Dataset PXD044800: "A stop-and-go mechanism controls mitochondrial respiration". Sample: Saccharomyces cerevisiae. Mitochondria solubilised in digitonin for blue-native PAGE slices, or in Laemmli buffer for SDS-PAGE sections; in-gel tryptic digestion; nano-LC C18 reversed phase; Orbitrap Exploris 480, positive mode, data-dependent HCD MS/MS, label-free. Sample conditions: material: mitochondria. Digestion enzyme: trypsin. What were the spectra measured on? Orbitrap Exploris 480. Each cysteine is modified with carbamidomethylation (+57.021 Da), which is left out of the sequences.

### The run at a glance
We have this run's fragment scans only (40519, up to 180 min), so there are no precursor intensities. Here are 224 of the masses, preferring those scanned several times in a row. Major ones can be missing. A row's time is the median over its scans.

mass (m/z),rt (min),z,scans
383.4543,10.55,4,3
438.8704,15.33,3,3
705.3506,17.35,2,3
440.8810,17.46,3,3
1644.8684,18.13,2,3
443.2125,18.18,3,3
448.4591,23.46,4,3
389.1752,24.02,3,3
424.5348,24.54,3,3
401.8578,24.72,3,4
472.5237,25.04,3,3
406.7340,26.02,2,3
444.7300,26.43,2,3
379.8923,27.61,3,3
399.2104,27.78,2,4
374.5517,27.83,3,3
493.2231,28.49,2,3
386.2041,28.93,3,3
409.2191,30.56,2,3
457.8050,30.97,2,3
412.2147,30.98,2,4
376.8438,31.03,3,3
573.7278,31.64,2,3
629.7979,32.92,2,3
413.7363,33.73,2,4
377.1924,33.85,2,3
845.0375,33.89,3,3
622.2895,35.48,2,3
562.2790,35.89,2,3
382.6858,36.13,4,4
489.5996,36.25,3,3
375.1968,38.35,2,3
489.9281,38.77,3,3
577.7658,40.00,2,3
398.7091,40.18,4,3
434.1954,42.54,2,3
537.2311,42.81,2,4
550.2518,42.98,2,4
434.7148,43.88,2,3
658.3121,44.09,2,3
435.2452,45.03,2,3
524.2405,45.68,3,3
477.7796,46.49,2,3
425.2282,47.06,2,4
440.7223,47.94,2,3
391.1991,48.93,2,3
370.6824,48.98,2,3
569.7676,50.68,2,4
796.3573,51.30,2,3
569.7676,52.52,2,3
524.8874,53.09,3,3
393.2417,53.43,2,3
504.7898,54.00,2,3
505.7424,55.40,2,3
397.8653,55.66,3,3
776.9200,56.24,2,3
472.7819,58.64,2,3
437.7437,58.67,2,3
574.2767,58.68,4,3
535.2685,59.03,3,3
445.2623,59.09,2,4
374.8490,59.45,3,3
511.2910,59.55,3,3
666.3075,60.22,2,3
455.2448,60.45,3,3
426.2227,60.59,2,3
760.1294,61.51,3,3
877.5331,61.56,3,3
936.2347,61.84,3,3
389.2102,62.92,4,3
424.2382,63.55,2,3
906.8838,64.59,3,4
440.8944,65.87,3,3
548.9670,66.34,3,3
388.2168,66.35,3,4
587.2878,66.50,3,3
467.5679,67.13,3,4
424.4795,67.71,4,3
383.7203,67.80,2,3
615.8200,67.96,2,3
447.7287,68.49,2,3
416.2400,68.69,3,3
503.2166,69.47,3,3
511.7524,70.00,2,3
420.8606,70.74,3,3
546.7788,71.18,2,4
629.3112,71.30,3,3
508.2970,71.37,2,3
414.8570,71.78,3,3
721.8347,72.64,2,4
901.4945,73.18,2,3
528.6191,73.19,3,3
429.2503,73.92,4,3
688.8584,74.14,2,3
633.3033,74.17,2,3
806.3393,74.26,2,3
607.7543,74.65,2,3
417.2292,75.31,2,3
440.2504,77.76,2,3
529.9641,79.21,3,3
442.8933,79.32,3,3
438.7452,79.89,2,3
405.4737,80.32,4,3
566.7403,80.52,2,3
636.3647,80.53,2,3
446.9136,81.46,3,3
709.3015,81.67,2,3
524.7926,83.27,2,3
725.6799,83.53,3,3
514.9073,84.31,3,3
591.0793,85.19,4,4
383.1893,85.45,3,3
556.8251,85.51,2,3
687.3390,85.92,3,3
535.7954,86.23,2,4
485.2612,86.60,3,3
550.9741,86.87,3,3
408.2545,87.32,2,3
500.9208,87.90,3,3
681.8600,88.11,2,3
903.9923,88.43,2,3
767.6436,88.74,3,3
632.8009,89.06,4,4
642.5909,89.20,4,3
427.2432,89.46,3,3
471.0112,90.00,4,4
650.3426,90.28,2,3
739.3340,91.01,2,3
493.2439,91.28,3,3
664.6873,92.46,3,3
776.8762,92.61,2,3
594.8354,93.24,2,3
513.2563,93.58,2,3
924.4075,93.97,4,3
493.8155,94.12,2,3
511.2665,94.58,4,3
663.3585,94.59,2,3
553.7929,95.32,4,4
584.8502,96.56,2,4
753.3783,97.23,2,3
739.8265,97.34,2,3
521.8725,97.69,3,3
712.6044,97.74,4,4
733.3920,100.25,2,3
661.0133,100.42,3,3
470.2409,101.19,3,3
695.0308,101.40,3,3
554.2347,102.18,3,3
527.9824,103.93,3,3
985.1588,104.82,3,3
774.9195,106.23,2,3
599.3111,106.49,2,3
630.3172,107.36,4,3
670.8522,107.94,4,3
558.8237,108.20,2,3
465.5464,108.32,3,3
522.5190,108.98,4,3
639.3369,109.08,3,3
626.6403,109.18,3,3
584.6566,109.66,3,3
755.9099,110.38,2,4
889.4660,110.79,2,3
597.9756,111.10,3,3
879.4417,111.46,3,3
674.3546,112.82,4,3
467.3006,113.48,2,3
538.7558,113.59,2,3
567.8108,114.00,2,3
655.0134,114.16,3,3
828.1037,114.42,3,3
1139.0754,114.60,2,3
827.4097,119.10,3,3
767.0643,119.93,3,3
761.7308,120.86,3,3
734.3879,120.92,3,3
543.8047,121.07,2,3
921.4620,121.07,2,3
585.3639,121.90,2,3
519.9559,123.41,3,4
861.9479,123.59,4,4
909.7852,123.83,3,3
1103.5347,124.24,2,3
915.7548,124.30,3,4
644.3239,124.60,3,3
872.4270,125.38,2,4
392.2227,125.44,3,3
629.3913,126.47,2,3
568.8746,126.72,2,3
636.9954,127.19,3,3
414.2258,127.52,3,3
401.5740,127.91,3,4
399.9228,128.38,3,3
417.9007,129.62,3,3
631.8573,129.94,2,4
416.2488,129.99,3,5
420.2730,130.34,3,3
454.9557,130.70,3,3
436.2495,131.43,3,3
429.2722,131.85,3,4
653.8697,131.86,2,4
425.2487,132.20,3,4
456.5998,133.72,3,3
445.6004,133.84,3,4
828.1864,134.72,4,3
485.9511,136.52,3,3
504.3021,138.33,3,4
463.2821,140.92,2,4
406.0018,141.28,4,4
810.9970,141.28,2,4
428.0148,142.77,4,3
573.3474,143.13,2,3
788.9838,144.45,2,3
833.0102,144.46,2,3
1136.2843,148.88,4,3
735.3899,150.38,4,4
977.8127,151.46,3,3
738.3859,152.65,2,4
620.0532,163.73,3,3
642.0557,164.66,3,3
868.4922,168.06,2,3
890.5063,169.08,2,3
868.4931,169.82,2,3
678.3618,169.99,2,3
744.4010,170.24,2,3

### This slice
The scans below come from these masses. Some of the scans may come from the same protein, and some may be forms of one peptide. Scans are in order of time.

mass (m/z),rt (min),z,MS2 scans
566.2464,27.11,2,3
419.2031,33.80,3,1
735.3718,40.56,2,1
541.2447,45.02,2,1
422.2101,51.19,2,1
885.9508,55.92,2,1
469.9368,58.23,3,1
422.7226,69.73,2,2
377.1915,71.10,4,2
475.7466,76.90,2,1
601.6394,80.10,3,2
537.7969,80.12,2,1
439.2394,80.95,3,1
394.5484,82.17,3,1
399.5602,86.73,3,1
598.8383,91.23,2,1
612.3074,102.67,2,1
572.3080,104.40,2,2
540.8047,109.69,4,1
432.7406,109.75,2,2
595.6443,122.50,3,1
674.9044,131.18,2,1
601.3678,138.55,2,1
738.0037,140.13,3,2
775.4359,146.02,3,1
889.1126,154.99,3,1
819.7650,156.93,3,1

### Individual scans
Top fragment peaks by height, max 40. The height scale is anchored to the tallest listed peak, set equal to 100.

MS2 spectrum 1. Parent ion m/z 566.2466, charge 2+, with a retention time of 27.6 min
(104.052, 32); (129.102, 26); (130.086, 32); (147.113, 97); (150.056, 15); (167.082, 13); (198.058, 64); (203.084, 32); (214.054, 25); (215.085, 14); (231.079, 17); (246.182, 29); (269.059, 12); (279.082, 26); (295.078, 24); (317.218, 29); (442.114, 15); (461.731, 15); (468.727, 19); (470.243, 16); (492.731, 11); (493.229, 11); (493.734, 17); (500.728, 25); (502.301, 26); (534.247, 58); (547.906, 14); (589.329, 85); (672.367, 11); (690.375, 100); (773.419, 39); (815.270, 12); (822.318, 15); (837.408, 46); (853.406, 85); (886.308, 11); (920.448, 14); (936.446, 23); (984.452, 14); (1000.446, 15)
Identified fragments:
147.113,y1 +K
246.182,y2 +V
317.218,y3 +A
502.301,y5 +GQ
589.329,y6 +S
690.375,y7 +T
853.406,y8 +M(+31.99)
984.452,y9 +M
492.731,y9^2
279.082,b2 +M(+15.99)M
442.114,b3 +M(+31.99)
815.270,b7
886.308,b8 +A
129.102,y1-18
130.086,y1-17
672.367,y7-18
215.085,b2-64
534.247,parent-64^2
295.078,MM(+31.99) internal
104.052,Imm-M
493.229,y9^2+i
Sequences that fit: {"M(+15.99)MM(+31.99)TSGQAVK": 0.55, "MM(+15.99)M(+31.99)TSGQAVK": 0.35}

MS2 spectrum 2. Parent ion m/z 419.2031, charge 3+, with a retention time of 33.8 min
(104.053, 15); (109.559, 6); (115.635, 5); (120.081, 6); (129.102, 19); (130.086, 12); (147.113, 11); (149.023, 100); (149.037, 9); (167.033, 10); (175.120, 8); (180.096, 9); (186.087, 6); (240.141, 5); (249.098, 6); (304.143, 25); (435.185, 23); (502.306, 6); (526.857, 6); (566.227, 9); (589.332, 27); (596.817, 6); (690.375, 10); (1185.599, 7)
Identified fragments:
147.113,y1 +K
502.306,y5
589.332,y6 +S
690.375,y7 +T
304.143,b2 +RM(+15.99)
435.185,b3 +M
566.227,b4 +M
129.102,y1-18
130.086,y1-17
104.053,Imm-M
Sequences that fit: {"RM(+15.99)MMTSGQAVK": 0.90, "RMM(+15.99)MTSGQAVK": 0.05}

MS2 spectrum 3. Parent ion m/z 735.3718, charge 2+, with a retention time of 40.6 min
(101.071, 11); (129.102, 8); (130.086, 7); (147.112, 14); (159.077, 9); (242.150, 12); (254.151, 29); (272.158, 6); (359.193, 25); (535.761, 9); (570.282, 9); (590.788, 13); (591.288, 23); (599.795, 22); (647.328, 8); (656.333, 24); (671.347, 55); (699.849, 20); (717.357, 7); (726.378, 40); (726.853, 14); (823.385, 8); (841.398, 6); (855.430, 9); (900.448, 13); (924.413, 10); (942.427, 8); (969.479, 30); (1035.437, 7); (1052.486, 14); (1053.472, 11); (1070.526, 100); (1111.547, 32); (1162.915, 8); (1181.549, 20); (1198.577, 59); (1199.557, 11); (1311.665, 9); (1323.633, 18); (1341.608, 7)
Identified fragments:
147.112,y1 +K
359.193,y3 +PD
570.282,y5 +PN
726.378,y6 +R
855.430,y7 +E
969.479,y8 +N
1070.526,y9 +T
535.761,y9^2
1198.577,y10 +Q
599.795,y10^2
1311.665,y11 +I
656.333,y11^2
699.849,y12^2 +S
159.077,b2 +AS
272.158,b3 +I
900.448,b8
1111.547,b10 +PN
1323.633,b12 +PD
129.102,y1-18
130.086,y1-17
1181.549,y10-17
590.788,y10-18^2
591.288,y10-17^2
647.328,y11-18^2
254.151,b3-18
726.853,parent-17^2
242.150,IQ internal
101.071,Imm-Q
Sequences that fit: {"ASIQTNERPNPDK": 0.99}

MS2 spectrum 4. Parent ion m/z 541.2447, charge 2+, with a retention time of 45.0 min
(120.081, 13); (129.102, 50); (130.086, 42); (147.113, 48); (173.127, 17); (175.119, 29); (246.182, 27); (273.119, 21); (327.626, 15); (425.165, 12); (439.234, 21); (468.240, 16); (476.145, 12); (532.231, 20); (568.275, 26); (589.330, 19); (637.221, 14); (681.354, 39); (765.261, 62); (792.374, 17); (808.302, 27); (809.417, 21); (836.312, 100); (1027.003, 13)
Identified fragments:
147.113,y1 +K
246.182,y2 +V
589.330,y6
637.221,b6
836.312,b8 +QA
129.102,y1-18
130.086,y1-17
273.119,SGQ internal
Sequences that fit: {"MMM(+15.99)T(-18.01)SGQAVK": 0.50, "M(+15.99)MMT(-18.01)SGQAVK": 0.25, "MM(+15.99)MT(-18.01)SGQAVK": 0.10}

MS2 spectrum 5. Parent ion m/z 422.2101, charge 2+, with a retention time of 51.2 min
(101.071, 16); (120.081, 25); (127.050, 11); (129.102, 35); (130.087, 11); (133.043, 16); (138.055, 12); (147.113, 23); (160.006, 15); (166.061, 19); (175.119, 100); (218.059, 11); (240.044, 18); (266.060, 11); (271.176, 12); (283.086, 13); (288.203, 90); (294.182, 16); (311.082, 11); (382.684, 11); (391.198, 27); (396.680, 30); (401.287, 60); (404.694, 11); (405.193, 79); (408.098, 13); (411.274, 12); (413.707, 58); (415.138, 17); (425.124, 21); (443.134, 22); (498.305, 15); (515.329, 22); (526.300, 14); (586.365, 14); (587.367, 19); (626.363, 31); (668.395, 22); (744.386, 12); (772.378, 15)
Identified fragments: none made
Sequences that fit: none found

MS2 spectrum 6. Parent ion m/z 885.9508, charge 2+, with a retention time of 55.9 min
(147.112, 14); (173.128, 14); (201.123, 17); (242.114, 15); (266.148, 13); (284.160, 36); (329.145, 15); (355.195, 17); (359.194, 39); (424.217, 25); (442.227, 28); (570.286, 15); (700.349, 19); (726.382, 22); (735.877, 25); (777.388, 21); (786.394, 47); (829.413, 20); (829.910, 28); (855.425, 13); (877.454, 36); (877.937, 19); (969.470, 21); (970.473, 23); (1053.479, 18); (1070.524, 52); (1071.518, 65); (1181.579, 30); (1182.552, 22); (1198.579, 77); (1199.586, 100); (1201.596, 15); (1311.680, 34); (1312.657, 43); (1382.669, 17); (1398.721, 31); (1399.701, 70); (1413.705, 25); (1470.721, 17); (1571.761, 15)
Against scan 3, the neutral mass is about 301.16 Da heavier. Shared peaks include scan 3's y3, y5, y6, y7, y8, y9, y10 and y11. Moved by the same mass: scan 3's b8 to 1201.596 (b11 here).
Identified fragments:
147.112,y1 +K
359.194,y3 +PD
570.286,y5 +PN
726.382,y6 +R
855.425,y7 +E
969.470,y8 +N
1070.524,y9 +T
1198.579,y10 +Q
1311.680,y11 +I
1398.721,y12 +S
829.413,y15^2 +STA
201.123,b2 +LS
1201.596,b11
1053.479,y9-17
777.388,y14-17^2
284.160,b3-18
355.195,b4-18
442.227,b5-18
173.128,a2
877.454,parent-17^2
829.910,y15^2+i
970.473,y8+i
1199.586,y10+i
Sequences that fit: {"LSTASIQTNERPNPDK": 0.99}

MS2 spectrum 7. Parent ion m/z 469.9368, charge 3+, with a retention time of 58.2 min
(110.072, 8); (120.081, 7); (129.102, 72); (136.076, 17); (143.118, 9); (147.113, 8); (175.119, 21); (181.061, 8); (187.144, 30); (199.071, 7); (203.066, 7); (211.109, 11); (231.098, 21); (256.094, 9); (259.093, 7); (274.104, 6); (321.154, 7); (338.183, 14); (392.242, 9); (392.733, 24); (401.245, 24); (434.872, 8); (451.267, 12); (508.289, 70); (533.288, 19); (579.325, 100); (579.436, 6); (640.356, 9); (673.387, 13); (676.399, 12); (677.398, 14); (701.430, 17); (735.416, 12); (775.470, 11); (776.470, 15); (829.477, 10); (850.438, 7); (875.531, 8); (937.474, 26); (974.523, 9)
Identified fragments:
175.119,y1 +R
338.183,y2 +Y
451.267,y3 +L
508.289,y4 +G
579.325,y5 +A
735.416,y7 +GV
850.438,y8 +D
937.474,y9 +S
533.288,y10^2 +K
640.356,y12^2 +TL
673.387,b6
829.477,b8 +GV
321.154,y2-17
203.066,SD internal
136.076,Imm-Y
Sequences that fit: {"KTLKSDGVAGLYR": 0.99}

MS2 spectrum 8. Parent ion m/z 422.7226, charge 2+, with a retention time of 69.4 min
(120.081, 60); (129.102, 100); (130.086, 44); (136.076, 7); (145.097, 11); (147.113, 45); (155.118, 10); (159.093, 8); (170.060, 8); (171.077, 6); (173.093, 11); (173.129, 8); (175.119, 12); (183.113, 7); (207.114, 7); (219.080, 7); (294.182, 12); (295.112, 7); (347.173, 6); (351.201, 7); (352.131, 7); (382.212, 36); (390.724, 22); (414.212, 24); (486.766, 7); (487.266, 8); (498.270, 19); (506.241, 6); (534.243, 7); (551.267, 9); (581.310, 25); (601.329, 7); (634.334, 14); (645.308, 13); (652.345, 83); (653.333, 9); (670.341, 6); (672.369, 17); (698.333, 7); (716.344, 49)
Identified fragments:
147.113,y1 +K
294.182,y2 +F
351.201,y3 +G
498.270,y4 +F
645.308,y5 +M(+15.99)
716.344,y6 +A
347.173,b3 +KAM(+15.99)
551.267,b5 +FG
698.333,b6 +F
129.102,y1-18
130.086,y1-17
581.310,y5-64
652.345,y6-64
183.113,b2-17
487.266,b5-64
534.243,b5-17
634.334,b6-64
670.341,a6
390.724,parent-64^2
414.212,parent-17^2
219.080,AM(+15.99) internal
295.112,M(+15.99)F internal
352.131,M(+15.99)FG internal
120.081,Imm-F
Sequences that fit: {"KAM(+15.99)FGFK": 0.99}

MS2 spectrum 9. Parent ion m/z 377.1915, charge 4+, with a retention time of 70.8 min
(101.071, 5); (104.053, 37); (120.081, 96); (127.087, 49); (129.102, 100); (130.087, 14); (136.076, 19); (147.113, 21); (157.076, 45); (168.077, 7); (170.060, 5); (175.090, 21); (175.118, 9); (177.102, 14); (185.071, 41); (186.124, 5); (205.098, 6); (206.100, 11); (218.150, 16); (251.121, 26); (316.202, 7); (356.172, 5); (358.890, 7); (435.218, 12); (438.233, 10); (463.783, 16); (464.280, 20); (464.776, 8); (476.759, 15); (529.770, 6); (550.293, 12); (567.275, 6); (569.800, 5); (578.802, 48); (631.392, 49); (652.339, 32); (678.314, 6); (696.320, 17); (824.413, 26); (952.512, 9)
Identified fragments:
147.113,y1 +K
218.150,y2 +A
438.233,y4 +GY
567.275,y5 +E
696.320,y6 +E
824.413,y7 +K
952.512,y8 +K
476.759,y8^2
550.293,y9^2 +F
578.802,y10^2 +G
652.339,y11^2 +F
129.102,y1-18
130.087,y1-17
678.314,y6-18
569.800,y10-18^2
175.090,a2
177.102,FG-28 internal
205.098,FG internal
104.053,Imm-M
120.081,Imm-F
136.076,Imm-Y
Sequences that fit: {"AMFGFKKEEGYAK": 0.99}

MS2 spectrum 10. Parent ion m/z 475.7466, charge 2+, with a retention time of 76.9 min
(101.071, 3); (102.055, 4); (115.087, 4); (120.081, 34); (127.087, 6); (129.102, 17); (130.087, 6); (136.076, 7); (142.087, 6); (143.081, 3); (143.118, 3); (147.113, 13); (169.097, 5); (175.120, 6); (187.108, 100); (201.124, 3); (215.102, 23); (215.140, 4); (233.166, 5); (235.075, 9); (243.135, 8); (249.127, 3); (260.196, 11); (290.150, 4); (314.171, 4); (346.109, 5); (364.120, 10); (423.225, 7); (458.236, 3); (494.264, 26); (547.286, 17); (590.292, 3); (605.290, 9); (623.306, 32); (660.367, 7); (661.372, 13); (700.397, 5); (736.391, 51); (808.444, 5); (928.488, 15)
Identified fragments:
147.113,y1 +K
260.196,y2 +I
423.225,y3 +M(+31.99)
494.264,y4 +A
623.306,y5 +E
736.391,y6 +L
215.102,b2 +DV
129.102,y1-18
130.087,y1-17
605.290,y5-18
187.108,a2
215.140,LE-28 internal
235.075,AM(+31.99) internal
243.135,LE internal
314.171,LEA internal
346.109,EAM(+31.99)-18 internal
364.120,EAM(+31.99) internal
102.055,Imm-E
Sequences that fit: {"DVLEAM(+31.99)IK": 0.90}

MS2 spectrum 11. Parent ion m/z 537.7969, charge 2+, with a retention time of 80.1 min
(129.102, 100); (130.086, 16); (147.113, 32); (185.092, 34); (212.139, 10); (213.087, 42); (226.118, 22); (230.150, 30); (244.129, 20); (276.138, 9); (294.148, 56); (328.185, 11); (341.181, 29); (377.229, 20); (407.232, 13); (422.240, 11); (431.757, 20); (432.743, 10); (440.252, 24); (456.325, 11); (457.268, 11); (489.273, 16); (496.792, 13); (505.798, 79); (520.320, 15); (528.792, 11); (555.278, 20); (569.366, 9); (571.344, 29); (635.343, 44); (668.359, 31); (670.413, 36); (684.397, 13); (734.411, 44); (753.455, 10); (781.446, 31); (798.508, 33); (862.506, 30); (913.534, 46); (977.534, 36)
Identified fragments:
147.113,y1 +K
294.148,y2 +M(+15.99)
407.232,y3 +I
520.320,y4 +L
635.343,y5 +D
734.411,y6 +V
862.506,y7 +K
431.757,y7^2
977.534,y8 +D
489.273,y8^2
213.087,b2 +PD
341.181,b3 +K
440.252,b4 +V
555.278,b5 +D
668.359,b6 +L
781.446,b7 +I
129.102,y1-18
130.086,y1-17
230.150,y2-64
276.138,y2-18
571.344,y5-64
670.413,y6-64
798.508,y7-64
913.534,y8-64
457.268,y8-64^2
422.240,b4-18
185.092,a2
753.455,a7
505.798,parent-64^2
528.792,parent-18^2
244.129,DK internal
328.185,VDL internal
Sequences that fit: {"PDKVDLIM(+15.99)K": 0.99}

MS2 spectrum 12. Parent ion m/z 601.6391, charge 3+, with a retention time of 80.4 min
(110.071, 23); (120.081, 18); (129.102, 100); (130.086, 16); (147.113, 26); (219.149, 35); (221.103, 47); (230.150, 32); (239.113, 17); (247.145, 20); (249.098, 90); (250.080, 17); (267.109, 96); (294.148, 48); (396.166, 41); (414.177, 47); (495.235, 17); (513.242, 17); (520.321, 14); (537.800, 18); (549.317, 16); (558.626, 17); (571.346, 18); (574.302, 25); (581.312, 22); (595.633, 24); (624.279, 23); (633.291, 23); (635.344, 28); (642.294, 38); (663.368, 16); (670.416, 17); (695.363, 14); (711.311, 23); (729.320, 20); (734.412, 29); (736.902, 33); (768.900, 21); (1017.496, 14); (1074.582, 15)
Against scan 11, this peptide measures about 728.32 Da heavier. Shared peaks include scan 11's y1, y2, y4, y5 and y6.
Identified fragments:
147.113,y1 +K
294.148,y2 +M(+15.99)
520.321,y4 +LI
635.344,y5 +D
734.412,y6 +V
1074.582,y9 +PDK
537.800,y9^2
581.312,y10^2 +S
695.363,y12^2 +VE
768.900,y13^2 +F
558.626,y14^3 +H
267.109,b2 +EH
414.177,b3 +F
513.242,b4 +V
642.294,b5 +E
729.320,b6 +S
129.102,y1-18
130.086,y1-17
230.150,y2-64
571.346,y5-64
670.416,y6-64
549.317,y10-64^2
663.368,y12-64^2
736.902,y13-64^2
249.098,b2-18
396.166,b3-18
495.235,b4-18
624.279,b5-18
711.311,b6-18
633.291,b11-18^2
239.113,a2
595.633,parent-18^3
219.149,FV-28 internal
247.145,FV internal
110.071,Imm-H
120.081,Imm-F
Sequences that fit: {"EHFVESPDKVDLIM(+15.99)K": 0.99}

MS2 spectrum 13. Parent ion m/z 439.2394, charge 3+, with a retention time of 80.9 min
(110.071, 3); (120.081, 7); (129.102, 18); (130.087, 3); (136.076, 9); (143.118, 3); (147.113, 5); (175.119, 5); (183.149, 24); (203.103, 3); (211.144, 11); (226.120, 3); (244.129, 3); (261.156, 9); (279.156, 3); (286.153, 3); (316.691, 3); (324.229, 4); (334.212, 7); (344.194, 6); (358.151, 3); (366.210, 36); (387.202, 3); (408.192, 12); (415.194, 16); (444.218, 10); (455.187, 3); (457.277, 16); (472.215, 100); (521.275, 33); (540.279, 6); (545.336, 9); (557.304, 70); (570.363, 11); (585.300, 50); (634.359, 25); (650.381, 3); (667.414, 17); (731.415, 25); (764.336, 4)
Identified fragments:
147.113,y1 +K
261.156,y2 +N
408.192,y3 +M(+15.99)
521.275,y4 +L
634.359,y5 +L
731.415,y6 +P
366.210,y6^2
344.194,y9^3 +EGI
286.153,b2 +RE
415.194,b3 +E
472.215,b4 +G
585.300,b5 +I
129.102,y1-18
130.087,y1-17
244.129,y2-17
457.277,y4-64
570.363,y5-64
667.414,y6-64
334.212,y6-64^2
455.187,b4-17
387.202,a3
444.218,a4
557.304,a5
183.149,IP-28 internal
211.144,IP internal
324.229,IPL internal
Sequences that fit: {"REEGIPLLM(+15.99)NK": 0.99}

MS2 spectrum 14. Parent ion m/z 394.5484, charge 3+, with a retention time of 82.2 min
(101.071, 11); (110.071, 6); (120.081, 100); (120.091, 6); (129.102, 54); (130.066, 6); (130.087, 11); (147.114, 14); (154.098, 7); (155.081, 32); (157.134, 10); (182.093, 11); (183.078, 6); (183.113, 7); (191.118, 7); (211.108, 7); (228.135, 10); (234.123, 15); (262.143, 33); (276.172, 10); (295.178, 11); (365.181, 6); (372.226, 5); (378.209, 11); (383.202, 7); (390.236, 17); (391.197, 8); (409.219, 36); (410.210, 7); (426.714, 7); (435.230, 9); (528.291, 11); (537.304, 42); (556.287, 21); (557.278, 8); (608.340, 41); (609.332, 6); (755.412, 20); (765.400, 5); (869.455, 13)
Identified fragments:
147.114,y1 +K
262.143,y2 +D
390.236,y3 +K
537.304,y4 +F
608.340,y5 +A
755.412,y6 +F
378.209,y6^2
869.455,y7 +N
435.230,y7^2
129.102,y1-18
130.087,y1-17
372.226,y3-18
426.714,y7-17^2
182.093,b2-18
183.078,b2-17
295.178,b3-18
409.219,b4-18
410.210,b4-17
556.287,b5-18
557.278,b5-17
101.071,a1
228.135,LN internal
276.172,FK internal
391.197,FKD internal
120.081,Imm-F
Sequences that fit: {"QALNFAFKDK": 0.99}

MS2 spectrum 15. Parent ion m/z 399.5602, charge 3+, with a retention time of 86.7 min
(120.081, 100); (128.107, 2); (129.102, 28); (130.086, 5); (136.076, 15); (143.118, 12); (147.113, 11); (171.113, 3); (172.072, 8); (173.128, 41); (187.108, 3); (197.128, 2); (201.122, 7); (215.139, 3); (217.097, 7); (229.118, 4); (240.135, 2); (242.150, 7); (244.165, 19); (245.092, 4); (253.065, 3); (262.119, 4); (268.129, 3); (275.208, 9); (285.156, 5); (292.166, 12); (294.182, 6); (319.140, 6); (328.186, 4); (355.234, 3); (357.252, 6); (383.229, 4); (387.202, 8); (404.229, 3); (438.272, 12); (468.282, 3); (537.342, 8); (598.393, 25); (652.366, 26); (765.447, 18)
Identified fragments:
147.113,y1 +K
275.208,y2 +K
438.272,y3 +Y
537.342,y4 +V
652.366,y5 +D
765.447,y6 +L
383.229,y6^2
468.282,y8^2 +GL
262.119,b2 +FN
319.140,b3 +G
129.102,y1-18
130.086,y1-17
245.092,b2-17
143.118,GL-28 internal
171.113,GL internal
172.072,NG internal
201.122,LD-28 internal
229.118,LD internal
285.156,NGL internal
292.166,YK internal
328.186,LDV internal
120.081,Imm-F
136.076,Imm-Y
Sequences that fit: {"FNGLLDVYKK": 0.50, "FNGLIDVYKK": 0.50}

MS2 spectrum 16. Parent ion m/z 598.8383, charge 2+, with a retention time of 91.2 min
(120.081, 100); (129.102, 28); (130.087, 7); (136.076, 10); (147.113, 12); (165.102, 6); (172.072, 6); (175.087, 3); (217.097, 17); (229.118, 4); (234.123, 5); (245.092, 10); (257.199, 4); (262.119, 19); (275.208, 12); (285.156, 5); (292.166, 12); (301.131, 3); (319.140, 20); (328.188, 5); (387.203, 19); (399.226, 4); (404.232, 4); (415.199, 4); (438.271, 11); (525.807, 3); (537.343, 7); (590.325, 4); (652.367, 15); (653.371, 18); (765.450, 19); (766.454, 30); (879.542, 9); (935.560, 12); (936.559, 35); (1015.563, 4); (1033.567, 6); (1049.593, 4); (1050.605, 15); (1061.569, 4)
Identified fragments:
147.113,y1 +K
275.208,y2 +K
438.271,y3 +Y
537.343,y4 +V
652.367,y5 +D
765.450,y6 +L
935.560,y8 +GL
1049.593,y9 +N
262.119,b2 +FN
319.140,b3 +G
129.102,y1-18
130.087,y1-17
257.199,y2-18
245.092,b2-17
301.131,b3-18
415.199,b4-17
234.123,a2
590.325,parent-17^2
172.072,NG internal
229.118,LD internal
285.156,NGL internal
292.166,YK internal
328.188,LDV internal
399.226,GLLD internal
120.081,Imm-F
136.076,Imm-Y
Sequences that fit: {"FNGLLDVYKK": 0.50, "FNGLIDVYKK": 0.50}

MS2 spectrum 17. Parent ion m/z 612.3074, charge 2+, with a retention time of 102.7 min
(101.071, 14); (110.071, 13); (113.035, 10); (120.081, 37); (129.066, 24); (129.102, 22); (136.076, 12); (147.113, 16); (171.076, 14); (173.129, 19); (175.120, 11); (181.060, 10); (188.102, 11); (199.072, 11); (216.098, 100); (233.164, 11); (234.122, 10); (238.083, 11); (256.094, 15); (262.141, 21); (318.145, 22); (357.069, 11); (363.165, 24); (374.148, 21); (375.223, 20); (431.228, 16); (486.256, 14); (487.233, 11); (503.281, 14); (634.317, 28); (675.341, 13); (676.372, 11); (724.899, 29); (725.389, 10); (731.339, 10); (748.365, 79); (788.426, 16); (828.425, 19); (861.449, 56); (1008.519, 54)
Identified fragments:
147.113,y1 +K
262.141,y2 +D
375.223,y3 +I
503.281,y4 +Q
634.317,y5 +M
748.365,y6 +N
861.449,y7 +L
431.228,y7^2
1008.519,y8 +F
216.098,b2 +TN
363.165,b3 +F
129.102,y1-18
486.256,y4-17
731.339,y6-17
199.072,b2-17
188.102,a2
374.148,NMQ internal
487.233,LNMQ internal
101.071,Imm-Q
120.081,Imm-F
Sequences that fit: {"TNFLNMQIDK": 0.99}

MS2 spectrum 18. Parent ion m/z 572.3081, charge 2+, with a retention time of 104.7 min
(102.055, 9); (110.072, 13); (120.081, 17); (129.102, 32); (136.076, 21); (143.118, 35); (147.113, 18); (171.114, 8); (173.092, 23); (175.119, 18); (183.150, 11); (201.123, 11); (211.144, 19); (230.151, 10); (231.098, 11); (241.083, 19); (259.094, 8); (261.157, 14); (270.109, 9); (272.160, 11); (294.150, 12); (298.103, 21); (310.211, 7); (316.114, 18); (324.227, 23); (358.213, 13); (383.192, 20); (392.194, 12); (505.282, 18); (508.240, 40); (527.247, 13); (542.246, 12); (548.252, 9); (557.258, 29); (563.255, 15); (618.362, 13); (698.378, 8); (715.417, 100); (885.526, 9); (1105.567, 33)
Identified fragments:
147.113,y1 +K
261.157,y2 +N
392.194,y3 +M
505.282,y4 +L
618.362,y5 +L
715.417,y6 +P
358.213,y6^2
885.526,y8 +GI
259.094,b2 +EE
316.114,b3 +G
129.102,y1-18
241.083,b2-18
298.103,b3-18
508.240,b5-18
102.055,a1
231.098,a2
143.118,GI-28 internal
171.114,GI internal
183.150,IP-28 internal
211.144,IP internal
324.227,IPL internal
Sequences that fit: {"EEGIPLLMNK": 0.99}

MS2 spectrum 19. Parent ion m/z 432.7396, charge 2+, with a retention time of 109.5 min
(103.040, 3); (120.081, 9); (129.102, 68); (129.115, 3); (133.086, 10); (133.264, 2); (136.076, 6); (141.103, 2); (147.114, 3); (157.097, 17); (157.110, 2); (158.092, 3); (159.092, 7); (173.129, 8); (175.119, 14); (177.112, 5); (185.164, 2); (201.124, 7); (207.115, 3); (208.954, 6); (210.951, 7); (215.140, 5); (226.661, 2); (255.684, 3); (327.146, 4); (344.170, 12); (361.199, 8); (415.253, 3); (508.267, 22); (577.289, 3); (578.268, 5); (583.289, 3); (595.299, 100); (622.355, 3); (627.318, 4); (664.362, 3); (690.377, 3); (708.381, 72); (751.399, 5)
Identified fragments:
175.119,y1 +R
361.199,y2 +W
508.267,y3 +F
595.299,y4 +S
708.381,y5 +I
157.097,b2 +GV
157.110,y1-18
158.092,y1-17
344.170,y2-17
577.289,y4-18
578.268,y4-17
690.377,y5-18
129.102,a2
173.129,IS-28 internal
201.124,IS internal
120.081,Imm-F
129.115,Imm-R
159.092,Imm-W
Sequences that fit: {"GVISFWR": 0.99}

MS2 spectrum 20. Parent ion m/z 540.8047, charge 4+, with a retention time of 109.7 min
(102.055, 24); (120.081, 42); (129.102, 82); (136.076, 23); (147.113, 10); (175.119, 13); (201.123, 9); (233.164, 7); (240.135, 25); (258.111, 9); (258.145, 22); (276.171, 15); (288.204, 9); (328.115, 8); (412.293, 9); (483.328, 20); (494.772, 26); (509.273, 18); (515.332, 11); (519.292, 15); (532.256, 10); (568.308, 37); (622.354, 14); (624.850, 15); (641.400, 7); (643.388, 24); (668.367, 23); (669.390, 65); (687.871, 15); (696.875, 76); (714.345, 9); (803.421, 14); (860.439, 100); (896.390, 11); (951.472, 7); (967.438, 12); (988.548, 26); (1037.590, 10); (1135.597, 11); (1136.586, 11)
Identified fragments:
175.119,y1 +R
288.204,y2 +L
515.332,y4 +NI
643.388,y6 +GA
803.421,y7 +C
860.439,y8 +G
988.548,y9 +K
494.772,y9^2
1135.597,y10 +F
568.308,y10^2
624.850,y11^2 +L
668.367,y12^2 +S
696.875,y13^2 +G
412.293,b4
483.328,b5 +A
669.390,b7 +EG
687.871,y13-18^2
233.164,b5-18^2
641.400,a7
201.123,SL internal
240.135,GSL-18 internal
258.111,AEG internal
258.145,GSL internal
276.171,FK internal
102.055,Imm-E
120.081,Imm-F
Sequences that fit: {"KIVAAEGVGSLFKGCGANILR": 0.99}

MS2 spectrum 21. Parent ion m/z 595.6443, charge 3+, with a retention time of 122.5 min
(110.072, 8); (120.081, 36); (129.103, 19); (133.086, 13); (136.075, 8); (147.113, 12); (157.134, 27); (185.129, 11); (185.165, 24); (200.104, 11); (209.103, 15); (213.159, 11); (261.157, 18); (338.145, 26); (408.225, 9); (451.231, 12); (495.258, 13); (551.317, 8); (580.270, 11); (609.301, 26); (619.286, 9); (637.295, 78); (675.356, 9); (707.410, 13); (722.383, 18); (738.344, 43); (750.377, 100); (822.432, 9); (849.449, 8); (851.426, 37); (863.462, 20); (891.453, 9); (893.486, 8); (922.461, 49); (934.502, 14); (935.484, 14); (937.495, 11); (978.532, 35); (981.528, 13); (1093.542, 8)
Identified fragments:
147.113,y1 +K
261.157,y2 +N
408.225,y3 +F
495.258,y4 +S
609.301,y5 +N
738.344,y6 +E
851.426,y7 +L
922.461,y8 +A
209.103,b2 +AH
338.145,b3 +E
451.231,b4 +I
580.270,b5 +Q(+0.98)
637.295,b6 +G
750.377,b7 +I
863.462,b8 +I
934.502,b9 +A
129.103,y1-18
619.286,b6-18
722.383,a7
157.134,IA-28 internal
185.129,IA internal
110.072,Imm-H
120.081,Imm-F
Sequences that fit: {"AHEIQ(+0.98)GIIALENSFNK": 0.99}

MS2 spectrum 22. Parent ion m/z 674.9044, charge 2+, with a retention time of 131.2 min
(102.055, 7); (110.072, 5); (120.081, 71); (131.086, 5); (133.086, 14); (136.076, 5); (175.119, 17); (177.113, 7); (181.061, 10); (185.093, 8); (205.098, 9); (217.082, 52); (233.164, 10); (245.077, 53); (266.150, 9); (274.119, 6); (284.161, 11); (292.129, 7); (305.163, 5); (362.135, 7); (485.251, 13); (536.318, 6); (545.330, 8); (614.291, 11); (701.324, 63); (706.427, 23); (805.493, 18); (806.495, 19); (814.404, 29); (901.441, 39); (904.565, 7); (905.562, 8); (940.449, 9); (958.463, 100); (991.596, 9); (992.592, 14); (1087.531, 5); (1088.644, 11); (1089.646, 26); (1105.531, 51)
Identified fragments:
175.119,y1 +R
536.318,y4 +VVY
706.427,y6 +GI
805.493,y7 +V
904.565,y8 +V
991.596,y9 +S
1088.644,y10 +P
233.164,a2
266.150,PSV-18 internal
284.161,PSV internal
120.081,Imm-F
136.076,Imm-Y
Sequences that fit: {"FLPSVVGIVVYR": 0.95}

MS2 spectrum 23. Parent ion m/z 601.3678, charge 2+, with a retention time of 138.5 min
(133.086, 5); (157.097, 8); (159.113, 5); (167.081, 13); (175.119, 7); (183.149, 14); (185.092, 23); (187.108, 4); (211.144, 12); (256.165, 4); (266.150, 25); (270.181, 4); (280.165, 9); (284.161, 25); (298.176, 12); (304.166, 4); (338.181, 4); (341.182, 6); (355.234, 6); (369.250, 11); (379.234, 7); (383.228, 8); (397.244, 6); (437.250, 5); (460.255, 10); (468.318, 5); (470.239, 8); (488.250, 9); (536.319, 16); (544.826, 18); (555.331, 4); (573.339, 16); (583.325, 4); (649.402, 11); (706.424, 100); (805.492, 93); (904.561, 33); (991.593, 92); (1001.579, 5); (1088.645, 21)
Compared with scan 22, the neutral mass is about 147.07 Da lighter. Shared peaks include that scan's y1, y4, y6, y7, y8, y9 and y10.
Identified fragments:
175.119,y1 +R
338.181,y2 +Y
437.250,y3 +V
536.319,y4 +V
649.402,y5 +I
706.424,y6 +G
805.492,y7 +V
904.561,y8 +V
991.593,y9 +S
1088.645,y10 +P
544.826,y10^2
211.144,b2 +LP
298.176,b3 +S
397.244,b4 +V
280.165,b3-18
379.234,b4-18
183.149,a2
270.181,a3
369.250,a4
157.097,VG internal
159.113,SV-28 internal
167.081,PS-18 internal
185.092,PS internal
187.108,SV internal
256.165,VVG internal
266.150,PSV-18 internal
284.161,PSV internal
383.228,PSVV internal
Sequences that fit: {"LPSVVGIVVYR": 0.99}

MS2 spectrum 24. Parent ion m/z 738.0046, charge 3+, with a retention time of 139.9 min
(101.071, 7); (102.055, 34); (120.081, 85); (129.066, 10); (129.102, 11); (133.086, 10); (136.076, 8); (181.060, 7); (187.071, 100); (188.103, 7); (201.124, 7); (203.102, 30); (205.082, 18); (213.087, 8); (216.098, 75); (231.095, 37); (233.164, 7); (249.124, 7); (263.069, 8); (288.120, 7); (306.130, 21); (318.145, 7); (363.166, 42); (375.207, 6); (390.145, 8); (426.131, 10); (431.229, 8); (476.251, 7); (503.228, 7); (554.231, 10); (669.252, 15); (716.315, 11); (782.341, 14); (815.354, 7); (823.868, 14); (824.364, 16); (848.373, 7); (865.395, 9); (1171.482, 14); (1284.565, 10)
Identified fragments:
205.082,y2 +EG
306.130,y3 +T
216.098,b2 +TN
363.166,b3 +F
476.251,b4 +L
865.395,b7 +NM(+15.99)Q
823.868,b13^2
187.071,y2-18
288.120,y3-18
815.354,b13-17^2
188.103,a2
249.124,FT internal
263.069,M(+15.99)D internal
390.145,NM(+15.99)Q internal
426.131,YM(+15.99)D internal
503.228,LNM(+15.99)Q internal
554.231,DKYM(+15.99) internal
101.071,Imm-Q
102.055,Imm-E
120.081,Imm-F
136.076,Imm-Y
824.364,b13^2+i
Sequences that fit: {"TNFLNM(+15.99)QIDKYM(+15.99)DLFTEG": 0.90}

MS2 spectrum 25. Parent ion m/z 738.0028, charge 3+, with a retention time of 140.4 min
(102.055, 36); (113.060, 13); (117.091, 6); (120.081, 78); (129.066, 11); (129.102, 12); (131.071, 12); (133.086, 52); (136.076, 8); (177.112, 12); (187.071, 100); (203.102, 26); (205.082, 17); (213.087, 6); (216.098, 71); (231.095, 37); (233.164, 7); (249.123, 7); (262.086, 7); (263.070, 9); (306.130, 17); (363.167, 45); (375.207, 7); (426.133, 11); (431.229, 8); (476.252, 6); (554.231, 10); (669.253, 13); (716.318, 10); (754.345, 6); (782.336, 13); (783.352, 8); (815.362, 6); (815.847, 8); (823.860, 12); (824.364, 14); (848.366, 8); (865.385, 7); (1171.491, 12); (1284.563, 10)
The same precursor as scan 24. Shared peaks include scan 24's b2, b3, b4, b7, b13^2, y2 and y3.
Identified fragments:
205.082,y2 +EG
306.130,y3 +T
216.098,b2 +TN
363.167,b3 +F
476.252,b4 +L
865.385,b7 +NM(+15.99)Q
823.860,b13^2
187.071,y2-18
848.366,b7-17
249.123,FT internal
262.086,NM(+15.99) internal
263.070,M(+15.99)D internal
426.133,YM(+15.99)D internal
554.231,DKYM(+15.99) internal
102.055,Imm-E
120.081,Imm-F
136.076,Imm-Y
824.364,b13^2+i
Sequences that fit: {"TNFLNM(+15.99)QIDKYM(+15.99)DLFTEG": 0.90}

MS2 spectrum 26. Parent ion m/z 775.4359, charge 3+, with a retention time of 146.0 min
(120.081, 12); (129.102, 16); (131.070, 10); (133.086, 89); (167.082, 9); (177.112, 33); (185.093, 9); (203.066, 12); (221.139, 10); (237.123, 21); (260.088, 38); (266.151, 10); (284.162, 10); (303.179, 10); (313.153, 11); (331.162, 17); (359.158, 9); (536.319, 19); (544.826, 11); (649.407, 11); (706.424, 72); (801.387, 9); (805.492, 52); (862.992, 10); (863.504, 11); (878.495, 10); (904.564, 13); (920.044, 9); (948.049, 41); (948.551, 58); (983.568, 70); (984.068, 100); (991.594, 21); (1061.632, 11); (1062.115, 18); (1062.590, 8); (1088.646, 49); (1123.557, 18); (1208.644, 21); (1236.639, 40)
Against scan 22, the neutral mass is about 975.49 Da heavier. The peaks in common include that scan's y4, y6, y7, y8, y9 and y10.
Identified fragments:
536.319,y4
649.407,y5 +I
706.424,y6 +G
805.492,y7 +V
904.564,y8 +V
991.594,y9 +S
1088.646,y10 +P
544.826,y10^2
862.992,y15^2
948.049,y17^2 +GL
983.568,y18^2 +A
203.066,b2 +SD
260.088,b3 +G
359.158,b4 +V
1123.557,b11
1236.639,b12 +L
331.162,a4
1208.644,a12
167.082,PS-18 internal
185.093,PS internal
266.151,PSV-18 internal
284.162,PSV internal
120.081,Imm-F
948.551,y17^2+i
984.068,y18^2+i
Sequences that fit: {"SDGVAGLYRGFLPSVVGIVVYR": 0.90}

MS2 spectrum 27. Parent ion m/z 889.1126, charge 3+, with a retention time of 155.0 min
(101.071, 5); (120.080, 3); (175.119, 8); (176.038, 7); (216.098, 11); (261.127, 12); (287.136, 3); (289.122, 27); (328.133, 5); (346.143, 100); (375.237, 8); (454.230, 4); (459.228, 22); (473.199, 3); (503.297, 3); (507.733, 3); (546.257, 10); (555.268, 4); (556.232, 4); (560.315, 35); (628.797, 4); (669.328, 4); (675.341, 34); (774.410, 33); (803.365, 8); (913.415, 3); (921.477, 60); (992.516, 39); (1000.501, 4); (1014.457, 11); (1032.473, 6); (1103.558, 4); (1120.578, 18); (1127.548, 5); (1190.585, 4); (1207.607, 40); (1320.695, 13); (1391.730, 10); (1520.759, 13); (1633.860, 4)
Identified fragments:
175.119,y1 +R
375.237,y3 +SL
503.297,y4 +Q
560.315,y5 +G
675.341,y6 +D
774.410,y7 +V
921.477,y8 +F
992.516,y9 +A
1120.578,y10 +Q
1207.607,y11 +S
1320.695,y12 +L
1391.730,y13 +A
1520.759,y14 +E
1633.860,y15 +I
176.038,b1 +(+27.99)-M(+15.99)
289.122,b2 +L
346.143,b3 +G
459.228,b4 +L
546.257,b5 +S
803.365,b7 +QE
1032.473,b9 +QT
1103.558,y10-17
1190.585,y11-17
328.133,b3-18
913.415,b8-18
1014.457,b9-18
1127.548,b10-18
261.127,a2
216.098,SQ internal
287.136,SQA internal
473.199,SQEQ internal
101.071,Imm-Q
120.080,Imm-F
Sequences that fit: {"(+27.99)-M(+15.99)LGLSQEQTIEALSQAFVDGQSLR": 0.90}

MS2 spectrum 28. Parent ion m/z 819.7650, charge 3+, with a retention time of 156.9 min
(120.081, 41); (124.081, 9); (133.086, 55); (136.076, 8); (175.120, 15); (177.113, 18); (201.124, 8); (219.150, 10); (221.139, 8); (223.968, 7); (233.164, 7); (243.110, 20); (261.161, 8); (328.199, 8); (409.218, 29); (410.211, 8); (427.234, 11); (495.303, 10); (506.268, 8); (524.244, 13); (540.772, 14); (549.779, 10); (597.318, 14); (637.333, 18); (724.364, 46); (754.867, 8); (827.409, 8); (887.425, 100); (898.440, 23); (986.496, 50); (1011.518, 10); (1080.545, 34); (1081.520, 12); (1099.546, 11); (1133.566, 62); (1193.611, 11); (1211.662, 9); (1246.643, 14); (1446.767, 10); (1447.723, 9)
Identified fragments:
175.120,y1 +R
409.218,y3 +YA
524.244,y4 +D
637.333,y5 +L
724.364,y6 +S
887.425,y7 +Y
986.496,y8 +V
1133.566,y9 +F
1246.643,y10 +L
1446.767,y12 +SL
1193.611,y24^2
243.110,b3 +AGN
427.234,b5 +LA
827.409,b11
898.440,b12 +A
1011.518,b13 +L
1211.662,b15 +SL
410.211,b5-17
1080.545,b14-18
1081.520,b14-17
201.124,LS internal
233.164,LF-28 internal
261.161,LF internal
120.081,Imm-F
136.076,Imm-Y
Sequences that fit: {"AGNLASGGAAGALSLLFVYSLDYAR": 0.99}

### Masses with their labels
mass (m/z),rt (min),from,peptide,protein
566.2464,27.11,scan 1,M(+15.99)MM(+31.99)TSGQAVK (site uncertain),PET9 (or a close relative)
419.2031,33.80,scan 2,RM(+15.99)MMTSGQAVK (site uncertain),PET9 (or a close relative)
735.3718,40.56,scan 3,ASIQTNERPNPDK,PDH1
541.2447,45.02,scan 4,MMM(+15.99)T(-18.01)SGQAVK (site uncertain),PET9 (or a close relative)
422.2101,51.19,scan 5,unknown,-
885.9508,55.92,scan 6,LSTASIQTNERPNPDK,PDH1
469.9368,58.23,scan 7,KTLKSDGVAGLYR,PET9
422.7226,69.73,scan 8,KAM(+15.99)FGFK,PET9
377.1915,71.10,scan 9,AMFGFKKEEGYAK,PET9
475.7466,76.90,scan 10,DVLEAM(+31.99)IK,PDH1
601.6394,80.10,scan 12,EHFVESPDKVDLIM(+15.99)K,PDH1
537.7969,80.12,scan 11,PDKVDLIM(+15.99)K,PDH1
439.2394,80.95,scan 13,REEGIPLLM(+15.99)NK,PDH1
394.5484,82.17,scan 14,QALNFAFKDK,PET9 (or a close relative)
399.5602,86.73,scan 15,FNGLLDVYKK (I or L uncertain),PET9 (or a close relative)
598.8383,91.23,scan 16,FNGLLDVYKK (I or L uncertain),PET9 (or a close relative)
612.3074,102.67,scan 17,TNFLNMQIDK,PDH1
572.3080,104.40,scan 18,EEGIPLLMNK,PDH1
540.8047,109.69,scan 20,KIVAAEGVGSLFKGCGANILR,PET9
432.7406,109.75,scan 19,GVISFWR,PET9
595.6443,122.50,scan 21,AHEIQ(+0.98)GIIALENSFNK,PDH1
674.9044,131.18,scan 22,FLPSVVGIVVYR,PET9
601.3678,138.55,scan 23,LPSVVGIVVYR,PET9
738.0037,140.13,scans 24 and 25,TNFLNM(+15.99)QIDKYM(+15.99)DLFTEG,PDH1
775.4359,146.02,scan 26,SDGVAGLYRGFLPSVVGIVVYR,PET9
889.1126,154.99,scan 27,(+27.99)-M(+15.99)LGLSQEQTIEALSQAFVDGQSLR,PDH1
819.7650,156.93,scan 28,AGNLASGGAAGALSLLFVYSLDYAR,PET9

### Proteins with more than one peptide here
- Scans 1, 2, 4, 7, 8, 9, 14, 15, 16, 19, 20, 22, 23, 26 and 28: 13 peptides of ADP,ATP carrier protein 2 (PET9, P18239). These scans cover residues 82-88, 101-110, 112-125, 128-152, 170-204, 254-264 and 274-294 of its 318 residues. 4 of the peptides could also come from a close relative.
- Scans 3, 6, 10, 11, 12, 13, 17, 18, 21, 24, 25 and 27: 11 peptides of Probable 2-methylcitrate dehydratase (PDH1, Q12428). These scans cover residues 24-39, 171-194, 214-237, 463-473, 480-494 and 499-516 of its 516 residues.